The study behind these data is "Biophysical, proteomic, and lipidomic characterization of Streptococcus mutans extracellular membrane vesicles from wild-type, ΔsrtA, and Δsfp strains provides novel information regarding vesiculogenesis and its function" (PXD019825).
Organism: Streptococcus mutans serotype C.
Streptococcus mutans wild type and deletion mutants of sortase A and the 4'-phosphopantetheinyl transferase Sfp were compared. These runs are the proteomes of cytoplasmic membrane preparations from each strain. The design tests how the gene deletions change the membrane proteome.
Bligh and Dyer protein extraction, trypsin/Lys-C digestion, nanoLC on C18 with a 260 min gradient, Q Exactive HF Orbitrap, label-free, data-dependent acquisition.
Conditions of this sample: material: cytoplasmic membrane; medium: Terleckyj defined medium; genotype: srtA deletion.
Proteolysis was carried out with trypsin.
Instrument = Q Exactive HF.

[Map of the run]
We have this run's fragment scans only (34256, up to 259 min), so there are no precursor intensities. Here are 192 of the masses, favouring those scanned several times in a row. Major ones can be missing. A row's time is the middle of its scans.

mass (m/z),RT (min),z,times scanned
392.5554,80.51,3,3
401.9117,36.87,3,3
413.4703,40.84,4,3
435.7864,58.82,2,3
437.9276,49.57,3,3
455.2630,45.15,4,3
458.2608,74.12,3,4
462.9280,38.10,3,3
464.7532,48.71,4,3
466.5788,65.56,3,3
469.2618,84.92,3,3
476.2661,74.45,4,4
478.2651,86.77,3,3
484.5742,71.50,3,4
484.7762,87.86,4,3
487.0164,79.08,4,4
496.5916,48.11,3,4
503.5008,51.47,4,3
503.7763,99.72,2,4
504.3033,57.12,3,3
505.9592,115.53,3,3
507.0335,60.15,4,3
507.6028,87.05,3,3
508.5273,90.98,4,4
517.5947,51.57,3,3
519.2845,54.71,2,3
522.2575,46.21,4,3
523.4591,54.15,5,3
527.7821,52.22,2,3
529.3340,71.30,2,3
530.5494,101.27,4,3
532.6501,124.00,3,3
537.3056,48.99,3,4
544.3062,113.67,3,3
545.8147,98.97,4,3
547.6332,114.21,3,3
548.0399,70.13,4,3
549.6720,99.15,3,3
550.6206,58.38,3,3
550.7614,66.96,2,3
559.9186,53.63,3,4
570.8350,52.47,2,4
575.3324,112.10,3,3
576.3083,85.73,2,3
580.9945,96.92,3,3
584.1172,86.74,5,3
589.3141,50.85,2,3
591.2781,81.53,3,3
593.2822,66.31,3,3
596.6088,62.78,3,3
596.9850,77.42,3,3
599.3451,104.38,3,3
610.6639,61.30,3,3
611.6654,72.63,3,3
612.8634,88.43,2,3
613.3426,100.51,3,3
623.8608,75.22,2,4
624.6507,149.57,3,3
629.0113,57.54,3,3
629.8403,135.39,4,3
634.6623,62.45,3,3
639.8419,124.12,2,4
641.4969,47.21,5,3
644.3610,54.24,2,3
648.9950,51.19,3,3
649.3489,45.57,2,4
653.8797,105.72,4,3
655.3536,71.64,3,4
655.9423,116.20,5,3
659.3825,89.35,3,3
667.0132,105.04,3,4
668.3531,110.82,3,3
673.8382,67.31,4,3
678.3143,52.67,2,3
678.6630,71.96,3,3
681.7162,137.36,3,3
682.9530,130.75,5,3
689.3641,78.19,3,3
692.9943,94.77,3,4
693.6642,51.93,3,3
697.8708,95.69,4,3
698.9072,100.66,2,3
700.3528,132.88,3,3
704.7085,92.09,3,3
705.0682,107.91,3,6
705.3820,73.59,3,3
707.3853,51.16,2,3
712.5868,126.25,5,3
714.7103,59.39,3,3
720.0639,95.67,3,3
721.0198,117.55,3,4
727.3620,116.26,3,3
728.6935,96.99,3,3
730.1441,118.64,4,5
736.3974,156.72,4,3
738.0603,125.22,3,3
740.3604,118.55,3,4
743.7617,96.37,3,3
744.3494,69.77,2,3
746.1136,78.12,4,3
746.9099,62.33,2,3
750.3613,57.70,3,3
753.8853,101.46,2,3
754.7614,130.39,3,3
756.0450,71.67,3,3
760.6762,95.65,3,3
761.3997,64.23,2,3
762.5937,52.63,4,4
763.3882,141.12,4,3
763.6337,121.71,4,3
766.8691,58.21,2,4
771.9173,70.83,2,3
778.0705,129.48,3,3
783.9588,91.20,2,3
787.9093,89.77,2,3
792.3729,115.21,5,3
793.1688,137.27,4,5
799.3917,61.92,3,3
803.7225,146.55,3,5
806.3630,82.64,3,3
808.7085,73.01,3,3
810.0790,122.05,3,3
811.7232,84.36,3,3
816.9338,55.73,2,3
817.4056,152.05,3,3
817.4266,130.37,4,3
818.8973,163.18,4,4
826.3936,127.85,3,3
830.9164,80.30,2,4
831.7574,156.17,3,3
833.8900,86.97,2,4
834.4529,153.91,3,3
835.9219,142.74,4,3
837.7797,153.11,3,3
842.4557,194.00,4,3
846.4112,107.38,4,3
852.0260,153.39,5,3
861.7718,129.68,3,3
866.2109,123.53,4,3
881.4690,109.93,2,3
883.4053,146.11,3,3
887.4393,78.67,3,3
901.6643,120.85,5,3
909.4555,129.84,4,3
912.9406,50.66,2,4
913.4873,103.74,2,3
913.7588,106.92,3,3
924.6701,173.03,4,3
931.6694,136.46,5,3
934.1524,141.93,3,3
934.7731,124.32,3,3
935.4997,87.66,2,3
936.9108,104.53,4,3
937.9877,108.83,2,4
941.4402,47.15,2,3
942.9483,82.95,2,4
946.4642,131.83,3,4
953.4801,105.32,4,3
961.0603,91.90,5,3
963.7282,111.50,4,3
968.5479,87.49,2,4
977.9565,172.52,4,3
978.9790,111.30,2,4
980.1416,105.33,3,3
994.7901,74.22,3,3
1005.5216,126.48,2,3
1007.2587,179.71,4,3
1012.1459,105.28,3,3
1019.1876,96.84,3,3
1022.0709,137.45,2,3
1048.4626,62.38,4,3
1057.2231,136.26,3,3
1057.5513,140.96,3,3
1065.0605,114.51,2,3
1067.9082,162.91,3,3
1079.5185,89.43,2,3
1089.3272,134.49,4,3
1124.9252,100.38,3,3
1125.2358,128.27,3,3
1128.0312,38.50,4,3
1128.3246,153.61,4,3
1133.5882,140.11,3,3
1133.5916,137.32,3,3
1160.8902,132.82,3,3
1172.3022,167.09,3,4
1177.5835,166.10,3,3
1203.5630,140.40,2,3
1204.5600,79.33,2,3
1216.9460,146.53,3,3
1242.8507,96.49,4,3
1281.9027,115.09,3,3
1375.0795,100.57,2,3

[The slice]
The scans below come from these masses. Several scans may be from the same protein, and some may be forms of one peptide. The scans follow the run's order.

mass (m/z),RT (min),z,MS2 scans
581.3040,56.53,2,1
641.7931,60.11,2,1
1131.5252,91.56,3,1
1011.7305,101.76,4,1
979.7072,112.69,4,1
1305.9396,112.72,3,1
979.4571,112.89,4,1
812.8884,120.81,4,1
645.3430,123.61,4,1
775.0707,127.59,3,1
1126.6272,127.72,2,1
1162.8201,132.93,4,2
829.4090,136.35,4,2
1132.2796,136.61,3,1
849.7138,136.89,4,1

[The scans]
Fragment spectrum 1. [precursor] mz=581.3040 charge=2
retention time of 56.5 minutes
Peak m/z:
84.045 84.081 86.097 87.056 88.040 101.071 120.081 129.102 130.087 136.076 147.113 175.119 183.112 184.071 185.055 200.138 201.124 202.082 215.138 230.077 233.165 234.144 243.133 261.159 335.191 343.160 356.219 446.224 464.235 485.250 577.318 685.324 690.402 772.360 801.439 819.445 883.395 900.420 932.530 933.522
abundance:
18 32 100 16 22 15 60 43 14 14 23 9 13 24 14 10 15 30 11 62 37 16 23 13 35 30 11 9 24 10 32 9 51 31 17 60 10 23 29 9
Potential peptides:
#1 NDLELLESTK, probability 99%
Protein: Sucrose phosphorylase (gtfA, P10249)
Marked peaks: 84.045 = immonium E-H2O | 84.081 = immonium K-NH3 | 86.097 = immonium L/I | 87.056 = a1 | 88.040 = immonium D | 129.102 = y1-H2O | 130.087 = y1-NH3 | 147.113 = y1 | 202.082 = a2 | 215.138 = internal LE-CO | 230.077 = b2 | 243.133 = internal LE | 335.191 = y3 | 343.160 = b3 | 356.219 = internal LEL | 446.224 = y4-H2O | 464.235 = y4 | 577.318 = y5 | 690.402 = y6 | 801.439 = y7-H2O | 819.445 = y7 | 932.530 = y8
Probable co-eluting peptide: FLQSAEFYR/2 at m/z 580.79, with 175.119 = y1 | 261.159 = b2 | 485.250 = y3 | 685.324 = y5 | 772.360 = y6 | 900.420 = y7

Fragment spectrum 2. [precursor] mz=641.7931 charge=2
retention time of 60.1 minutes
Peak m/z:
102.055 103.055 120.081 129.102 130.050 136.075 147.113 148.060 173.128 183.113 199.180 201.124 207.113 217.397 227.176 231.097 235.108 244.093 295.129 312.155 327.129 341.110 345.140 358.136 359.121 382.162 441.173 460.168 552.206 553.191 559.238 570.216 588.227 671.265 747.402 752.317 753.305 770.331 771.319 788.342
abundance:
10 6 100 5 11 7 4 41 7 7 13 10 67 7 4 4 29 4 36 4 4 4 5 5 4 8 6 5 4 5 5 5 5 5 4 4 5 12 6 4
Potential peptides:
#1 VTENDQTISFE, probability 99%
Protein: Sucrose phosphorylase (gtfA, P10249)
Marked peaks: 102.055 = immonium E | 120.081 = immonium F | 130.050 = y1-H2O | 148.060 = y1 | 173.128 = a2 | 183.113 = b2-H2O | 201.124 = b2 | 207.113 = internal SF-CO | 231.097 = internal TE | 235.108 = internal SF | 244.093 = internal EN | 295.129 = y2 | 312.155 = b3-H2O | 327.129 = internal TEN-H2O | 341.110 = internal END-H2O | 345.140 = internal TEN | 358.136 = internal NDQ | 359.121 = internal END | 382.162 = y3 | 460.168 = internal TEND | 559.238 = b5 | 770.331 = b7-H2O | 771.319 = b7-NH3 | 788.342 = b7

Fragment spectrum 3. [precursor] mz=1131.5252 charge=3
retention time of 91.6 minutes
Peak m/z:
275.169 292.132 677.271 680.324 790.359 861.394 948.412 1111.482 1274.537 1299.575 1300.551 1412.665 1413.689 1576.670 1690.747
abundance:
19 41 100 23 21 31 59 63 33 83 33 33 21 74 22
Potential peptides:
#1 KYSTAEYNNLDIYQINSTYYSALGDDDQK, probability 90%
Protein: Sucrose phosphorylase (gtfA, P10249)
Marked peaks: 275.169 = y2 | 677.271 = y6 | 680.324 = b6 | 790.359 = y7 | 861.394 = y8 | 948.412 = y9 | 1111.482 = y10 | 1274.537 = y11 | 1299.575 = b11 | 1412.665 = b12 | 1576.670 = y14

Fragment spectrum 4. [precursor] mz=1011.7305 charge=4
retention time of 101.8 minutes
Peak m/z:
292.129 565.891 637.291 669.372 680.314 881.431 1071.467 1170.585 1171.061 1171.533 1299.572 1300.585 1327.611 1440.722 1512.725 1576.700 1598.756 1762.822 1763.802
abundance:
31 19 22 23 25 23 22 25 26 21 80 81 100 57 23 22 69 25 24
Potential peptides:
#1 KYSTAEYNNLDIYQINSTYYSALGDDDQKYFLAR isolated at M+1, probability 50%
#2 KYSTAEYNNLDIYQIN[Deamidated]STYYSALGDDDQKYFLAR, probability 10%
A deamidated peptide is hard to tell from a heavier isotope of the unmodified one.
Protein: Sucrose phosphorylase (gtfA, P10249), if the peptide is right
Marked peaks (top candidate): 292.129 = internal YQ | 669.372 = y5 | 680.314 = b6 | 881.431 = y15^2+ | 1071.467 = b9 | 1299.572 = b11 | 1300.585 = b11 iso1 | 1327.611 = y11 | 1440.722 = y12 | 1598.756 = y14

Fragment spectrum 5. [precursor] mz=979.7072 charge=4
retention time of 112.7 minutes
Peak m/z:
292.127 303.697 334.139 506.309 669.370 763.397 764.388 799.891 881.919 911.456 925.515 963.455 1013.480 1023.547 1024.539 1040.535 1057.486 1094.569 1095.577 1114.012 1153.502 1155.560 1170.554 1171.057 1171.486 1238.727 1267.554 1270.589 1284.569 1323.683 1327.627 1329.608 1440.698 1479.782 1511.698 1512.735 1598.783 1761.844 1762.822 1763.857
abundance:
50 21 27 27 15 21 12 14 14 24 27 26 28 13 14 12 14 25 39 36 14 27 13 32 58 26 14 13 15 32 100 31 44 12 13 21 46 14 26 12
Potential peptides:
#1 YSTAEYNNLDIYQINSTYYSALGDDDQKYFLAR isolated at M+1, probability 90%
Protein: Sucrose phosphorylase (gtfA, P10249)
Marked peaks: 292.127 = internal YQ | 334.139 = b3-H2O | 506.309 = y4 | 669.370 = y5 | 799.891 = y14^2+ | 925.515 = y7 | 1013.480 = y17^2+ | 1040.535 = y8 | 1114.012 = y19^2+ | 1153.502 = b10-H2O | 1155.560 = y9 | 1170.554 = y20^2+ | 1171.057 = y20^2+ iso1 | 1171.486 = b10 | 1267.554 = b11-NH3 | 1270.589 = y10 | 1284.569 = b11 | 1327.627 = y11 | 1440.698 = y12 | 1598.783 = y14 | 1761.844 = y15

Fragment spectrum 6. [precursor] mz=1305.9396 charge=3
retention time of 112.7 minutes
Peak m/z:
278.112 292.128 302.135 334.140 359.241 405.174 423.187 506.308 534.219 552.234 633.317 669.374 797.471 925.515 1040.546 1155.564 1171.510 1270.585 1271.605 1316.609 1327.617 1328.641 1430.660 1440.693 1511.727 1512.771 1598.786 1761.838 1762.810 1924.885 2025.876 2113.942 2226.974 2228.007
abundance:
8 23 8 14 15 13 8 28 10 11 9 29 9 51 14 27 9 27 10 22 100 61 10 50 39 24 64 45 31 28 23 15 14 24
Potential peptides:
#1 YSTAEYNNLDIYQIN[Deamidated]STYYSALGDDDQKYFLAR, probability 80%
#2 YSTAEYNNLDIYQ[Deamidated]INSTYYSALGDDDQKYFLAR, probability 5%
The site of the modification is ambiguous.
Protein: Sucrose phosphorylase (gtfA, P10249)
Marked peaks (top candidate): 278.112 = internal YN | 292.128 = internal YQ | 302.135 = internal TAE | 334.140 = b3-H2O | 359.241 = y3 | 405.174 = b4-H2O | 423.187 = b4 | 506.308 = y4 | 534.219 = b5-H2O | 552.234 = b5 | 669.374 = y5 | 797.471 = y6 | 925.515 = y7 | 1040.546 = y8 | 1155.564 = y9 | 1171.510 = b10 | 1270.585 = y10 | 1316.609 = y22^2+ | 1327.617 = y11 | 1430.660 = y24^2+ | 1440.693 = y12 | 1511.727 = y13 | 1598.786 = y14 | 1761.838 = y15 | 1924.885 = y16 | 2228.007 = y19

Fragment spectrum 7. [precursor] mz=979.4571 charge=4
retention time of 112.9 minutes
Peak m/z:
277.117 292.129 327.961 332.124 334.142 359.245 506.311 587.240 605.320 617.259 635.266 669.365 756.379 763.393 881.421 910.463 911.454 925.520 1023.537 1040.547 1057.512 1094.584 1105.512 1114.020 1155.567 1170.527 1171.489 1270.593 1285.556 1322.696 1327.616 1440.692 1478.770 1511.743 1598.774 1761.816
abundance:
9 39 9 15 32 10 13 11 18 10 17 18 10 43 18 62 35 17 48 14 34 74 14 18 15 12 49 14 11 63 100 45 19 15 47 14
Potential peptides:
#1 YSTAEYNNLDIYQINSTYYSALGDDDQKYFLAR, probability 90%
Protein: Sucrose phosphorylase (gtfA, P10249)
Marked peaks: 292.129 = internal YQ | 334.142 = b3-H2O | 359.245 = y3 | 506.311 = y4 | 669.365 = y5 | 756.379 = y13^2+ | 881.421 = y15^2+ | 925.520 = y7 | 1023.537 = y8-NH3 | 1040.547 = y8 | 1105.512 = y19-NH3^2+ | 1114.020 = y19^2+ | 1155.567 = y9 | 1171.489 = b10 | 1270.593 = y10 | 1327.616 = y11 | 1440.692 = y12 | 1511.743 = y13 | 1598.774 = y14 | 1761.816 = y15

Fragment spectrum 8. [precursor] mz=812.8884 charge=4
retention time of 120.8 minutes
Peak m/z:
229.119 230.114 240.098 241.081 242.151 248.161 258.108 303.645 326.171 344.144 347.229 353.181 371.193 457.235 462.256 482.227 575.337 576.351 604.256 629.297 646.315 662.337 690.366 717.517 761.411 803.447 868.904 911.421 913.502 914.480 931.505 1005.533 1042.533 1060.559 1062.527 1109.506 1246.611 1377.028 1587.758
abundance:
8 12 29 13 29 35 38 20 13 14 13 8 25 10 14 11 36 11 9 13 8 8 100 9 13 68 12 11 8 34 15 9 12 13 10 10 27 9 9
Potential peptides:
#1 QEIQFADGSVEHLWNTFGEEQIDLDVTK, probability 90%
Protein: Sucrose phosphorylase (gtfA, P10249)
Marked peaks: 229.119 = internal VE | 230.114 = a2 | 240.098 = b2-H2O | 241.081 = b2-NH3 | 242.151 = internal IQ | 248.161 = y2 | 258.108 = b2 | 344.144 = internal DLD | 347.229 = y3 | 353.181 = b3-H2O | 371.193 = b3 | 462.256 = y4 | 482.227 = b4-NH3 | 575.337 = y5 | 629.297 = b5-NH3 | 646.315 = b5 | 690.366 = y6 | 803.447 = y7 | 868.904 = b15-H2O^2+ | 913.502 = y8-H2O | 914.480 = y8-NH3 | 931.505 = y8 | 1042.533 = y9-H2O | 1060.559 = y9 | 1246.611 = y11

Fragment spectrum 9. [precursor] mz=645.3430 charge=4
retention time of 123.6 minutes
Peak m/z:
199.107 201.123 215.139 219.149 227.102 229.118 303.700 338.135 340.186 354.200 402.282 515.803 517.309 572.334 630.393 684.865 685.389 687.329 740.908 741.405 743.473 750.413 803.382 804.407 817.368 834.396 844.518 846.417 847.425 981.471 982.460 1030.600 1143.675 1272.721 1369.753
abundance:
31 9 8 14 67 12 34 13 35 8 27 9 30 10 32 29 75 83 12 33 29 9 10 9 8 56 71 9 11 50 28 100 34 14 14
Potential peptides:
#1 KLDTNDFFVEPEIWTLLDKVR, probability 99%
Protein: Sucrose phosphorylase (gtfA, P10249)
Marked peaks: 199.107 = internal EP-CO | 201.123 = internal LD-CO | 215.139 = internal TL | 227.102 = internal EP | 229.118 = internal LD | 340.186 = b3-NH3 | 402.282 = y3 | 515.803 = y8^2+ | 517.309 = y4 | 630.393 = y5 | 685.389 = y11^2+ | 687.329 = b6 | 740.908 = y12-H2O^2+ | 741.405 = y12-NH3^2+ | 743.473 = y6 | 817.368 = b7-NH3 | 834.396 = b7 | 844.518 = y7 | 981.471 = b8 | 1030.600 = y8 | 1143.675 = y9 | 1272.721 = y10

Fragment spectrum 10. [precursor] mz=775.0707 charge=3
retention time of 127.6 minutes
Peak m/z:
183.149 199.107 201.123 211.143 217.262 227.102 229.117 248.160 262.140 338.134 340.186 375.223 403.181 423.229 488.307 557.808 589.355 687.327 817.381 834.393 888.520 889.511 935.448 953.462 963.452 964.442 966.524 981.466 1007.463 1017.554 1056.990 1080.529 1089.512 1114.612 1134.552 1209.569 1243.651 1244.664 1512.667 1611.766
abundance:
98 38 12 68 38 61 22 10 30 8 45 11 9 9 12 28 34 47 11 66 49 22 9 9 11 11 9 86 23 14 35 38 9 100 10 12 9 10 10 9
Relative to scan 9, this peptide measures about 255.15 Da lighter. Recurring here: scan 9's b6, b7 and b8. Shifted by that mass, divided by the ion's charge: scan 9's y7 to 589.355 (y5 here), y9 to 888.520 (y7 here), y10 to 1017.554 (y8 here), y11^2+ to 557.808 (y9^2+ here).
Potential peptides:
#1 KLDTNDFFVEPEIWTLLDK, probability 90%
Protein: Sucrose phosphorylase (gtfA, P10249)
Marked peaks: 199.107 = internal EP-CO | 201.123 = internal LD-CO | 227.102 = internal EP | 229.117 = internal LD | 262.140 = y2 | 340.186 = b3-NH3 | 375.223 = y3 | 488.307 = y4 | 557.808 = y9^2+ | 589.355 = y5 | 687.327 = b6 | 817.381 = b7-NH3 | 834.393 = b7 | 888.520 = y7 | 963.452 = b8-H2O | 964.442 = b8-NH3 | 981.466 = b8 | 1017.554 = y8 | 1080.529 = b9 | 1114.612 = y9 | 1209.569 = b10 | 1243.651 = y10 | 1244.664 = y10 iso1

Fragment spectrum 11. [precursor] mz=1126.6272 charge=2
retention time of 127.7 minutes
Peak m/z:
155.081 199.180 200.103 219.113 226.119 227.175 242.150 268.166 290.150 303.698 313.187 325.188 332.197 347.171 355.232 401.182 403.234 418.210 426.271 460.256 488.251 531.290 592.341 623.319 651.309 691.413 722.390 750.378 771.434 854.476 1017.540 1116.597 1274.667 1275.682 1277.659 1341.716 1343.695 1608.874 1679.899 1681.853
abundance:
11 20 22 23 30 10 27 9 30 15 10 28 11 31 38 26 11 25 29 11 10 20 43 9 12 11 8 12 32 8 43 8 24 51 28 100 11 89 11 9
Potential peptides:
#1 LIQAFAPGIPQVYYVGFLAGK, probability 99%
Protein: Sucrose phosphorylase (gtfA, P10249)
Marked peaks: 155.081 = internal PG | 199.180 = a2 | 200.103 = internal QA | 219.113 = internal AF | 226.119 = internal PQ | 227.175 = b2 | 242.150 = internal IQ | 268.166 = internal PGI | 290.150 = internal AFA | 313.187 = internal IQA | 325.188 = internal PQV | 332.197 = internal FLA | 347.171 = internal QAF | 355.232 = b3 | 418.210 = internal QAFA | 426.271 = b4 | 460.256 = internal IQAF | 488.251 = internal PQVY | 592.341 = y6 | 651.309 = internal PQVYY | 691.413 = y7 | 750.378 = internal PQVYYV | 854.476 = y8 | 1017.540 = y9 | 1116.597 = y10 | 1341.716 = y12 | 1608.874 = y15 | 1679.899 = y16

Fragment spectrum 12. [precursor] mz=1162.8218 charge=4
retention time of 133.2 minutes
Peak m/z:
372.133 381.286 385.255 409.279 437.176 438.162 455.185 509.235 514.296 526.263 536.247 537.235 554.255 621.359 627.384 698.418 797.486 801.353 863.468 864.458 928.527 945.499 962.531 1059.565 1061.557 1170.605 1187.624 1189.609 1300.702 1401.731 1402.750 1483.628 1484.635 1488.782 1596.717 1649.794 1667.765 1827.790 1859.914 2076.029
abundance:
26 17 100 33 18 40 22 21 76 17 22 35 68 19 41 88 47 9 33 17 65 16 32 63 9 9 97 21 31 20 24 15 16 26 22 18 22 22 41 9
Potential peptides: no peptide assigned

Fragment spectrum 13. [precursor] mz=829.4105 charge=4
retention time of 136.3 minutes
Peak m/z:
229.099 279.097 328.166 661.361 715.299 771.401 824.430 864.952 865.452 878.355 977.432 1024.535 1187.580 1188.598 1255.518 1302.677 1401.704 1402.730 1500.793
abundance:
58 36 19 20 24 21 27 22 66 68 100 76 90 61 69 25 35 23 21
Potential peptides:
#1 IADHDYYVYDFALPMVTLYSLYSGKVDR, probability 90%
Protein: a variant or close relative of Sucrose phosphorylase (gtfA, P10249)
Marked peaks: 229.099 = internal PM | 279.097 = internal DY | 328.166 = internal PMV | 661.361 = y6 | 715.299 = b6 | 824.430 = y7 | 864.952 = y15^2+ | 878.355 = b7 | 977.432 = b8 | 1024.535 = y9 | 1187.580 = y10 | 1255.518 = b10 | 1401.704 = y12 | 1500.793 = y13

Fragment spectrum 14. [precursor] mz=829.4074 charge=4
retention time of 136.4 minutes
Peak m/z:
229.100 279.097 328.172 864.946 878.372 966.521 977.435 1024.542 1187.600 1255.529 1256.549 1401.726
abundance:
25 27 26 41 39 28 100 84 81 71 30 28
The same precursor as scan 13 and at about the same time. Recurring here: that scan's b7, b8, b10, y9, y10, y12 and y15^2+.
Potential peptides:
#1 IADHDYYVYDFALPMVTLYSLYSGKVDR, probability 90%
Protein: a variant or close relative of Sucrose phosphorylase (gtfA, P10249)
Marked peaks: 229.100 = internal PM | 279.097 = internal DY | 328.172 = internal PMV | 864.946 = y15^2+ | 878.372 = b7 | 977.435 = b8 | 1024.542 = y9 | 1187.600 = y10 | 1255.529 = b10 | 1401.726 = y12

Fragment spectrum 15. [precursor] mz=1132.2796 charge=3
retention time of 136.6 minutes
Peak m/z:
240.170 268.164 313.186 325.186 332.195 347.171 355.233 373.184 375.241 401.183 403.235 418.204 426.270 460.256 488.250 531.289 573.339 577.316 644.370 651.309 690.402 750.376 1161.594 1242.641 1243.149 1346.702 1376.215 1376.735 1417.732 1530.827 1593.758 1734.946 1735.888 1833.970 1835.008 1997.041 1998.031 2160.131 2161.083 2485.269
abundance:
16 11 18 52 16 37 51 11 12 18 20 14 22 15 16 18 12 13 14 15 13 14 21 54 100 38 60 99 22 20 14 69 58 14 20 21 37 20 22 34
Against scan 11, this peptide measures about 1142.58 Da heavier. Recurring here: that scan's b3 and b4. Shifted by that mass: scan 11's y6 to 1734.946 (y16 here), y7 to 1833.970 (y17 here), y8 to 1997.041 (y18 here), y9 to 2160.131 (y19 here).
Potential peptides:
#1 LIQAFAPGIPQVYYVGFLAGKNDLELLESTK, probability 99%
Protein: Sucrose phosphorylase (gtfA, P10249)
Marked peaks: 268.164 = internal PGI | 313.186 = internal IQA | 325.186 = internal PQV | 332.195 = internal FLA | 347.171 = internal QAF | 355.233 = b3 | 373.184 = internal FAPG | 418.204 = internal QAFA | 426.270 = b4 | 460.256 = internal IQAF | 488.250 = internal PQVY | 573.339 = b5 | 577.316 = y5 | 644.370 = b6 | 651.309 = internal PQVYY | 690.402 = y6 | 750.376 = internal PQVYYV | 1161.594 = y10 | 1242.641 = y22^2+ | 1243.149 = y22^2+ iso1 | 1346.702 = y12 | 1376.215 = y25^2+ | 1417.732 = y13 | 1530.827 = y14 | 1734.946 = y16 | 1833.970 = y17 | 1997.041 = y18 | 1998.031 = y18 iso1 | 2160.131 = y19

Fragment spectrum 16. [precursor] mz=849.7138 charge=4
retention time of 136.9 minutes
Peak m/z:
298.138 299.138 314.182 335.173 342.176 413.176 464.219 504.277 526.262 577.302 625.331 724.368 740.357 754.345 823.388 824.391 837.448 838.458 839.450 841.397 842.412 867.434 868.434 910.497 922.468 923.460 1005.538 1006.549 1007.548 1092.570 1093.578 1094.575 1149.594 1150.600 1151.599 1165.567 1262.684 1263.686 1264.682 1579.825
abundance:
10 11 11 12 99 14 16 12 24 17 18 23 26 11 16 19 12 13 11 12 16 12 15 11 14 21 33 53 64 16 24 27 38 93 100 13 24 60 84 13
Potential peptides: not identified

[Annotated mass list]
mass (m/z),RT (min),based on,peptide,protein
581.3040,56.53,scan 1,NDLELLESTK,gtfA
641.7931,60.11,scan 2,VTENDQTISFE,gtfA
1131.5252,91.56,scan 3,KYSTAEYNNLDIYQINSTYYSALGDDDQK,gtfA
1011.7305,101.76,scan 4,KYSTAEYNNLDIYQINSTYYSALGDDDQKYFLAR isolated at M+1 (only a guess),"gtfA, if the peptide is right"
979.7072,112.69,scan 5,YSTAEYNNLDIYQINSTYYSALGDDDQKYFLAR isolated at M+1,gtfA
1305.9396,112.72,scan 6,YSTAEYNNLDIYQIN[Deamidated]STYYSALGDDDQKYFLAR (site uncertain),gtfA
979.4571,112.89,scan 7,YSTAEYNNLDIYQINSTYYSALGDDDQKYFLAR,gtfA
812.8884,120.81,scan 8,QEIQFADGSVEHLWNTFGEEQIDLDVTK,gtfA
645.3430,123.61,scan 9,KLDTNDFFVEPEIWTLLDKVR,gtfA
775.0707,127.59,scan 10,KLDTNDFFVEPEIWTLLDK,gtfA
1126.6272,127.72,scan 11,LIQAFAPGIPQVYYVGFLAGK,gtfA
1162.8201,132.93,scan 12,unknown,-
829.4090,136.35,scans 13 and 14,IADHDYYVYDFALPMVTLYSLYSGKVDR,a variant or close relative of gtfA
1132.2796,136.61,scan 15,LIQAFAPGIPQVYYVGFLAGKNDLELLESTK,gtfA
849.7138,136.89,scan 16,unknown,-

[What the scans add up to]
- Scans 1, 2, 3, 5, 6, 7, 8, 9, 10, 11, 13, 14 and 15: 10 peptides of Sucrose phosphorylase (gtfA, P10249) or of its close relatives. Scan 4 may belong here too.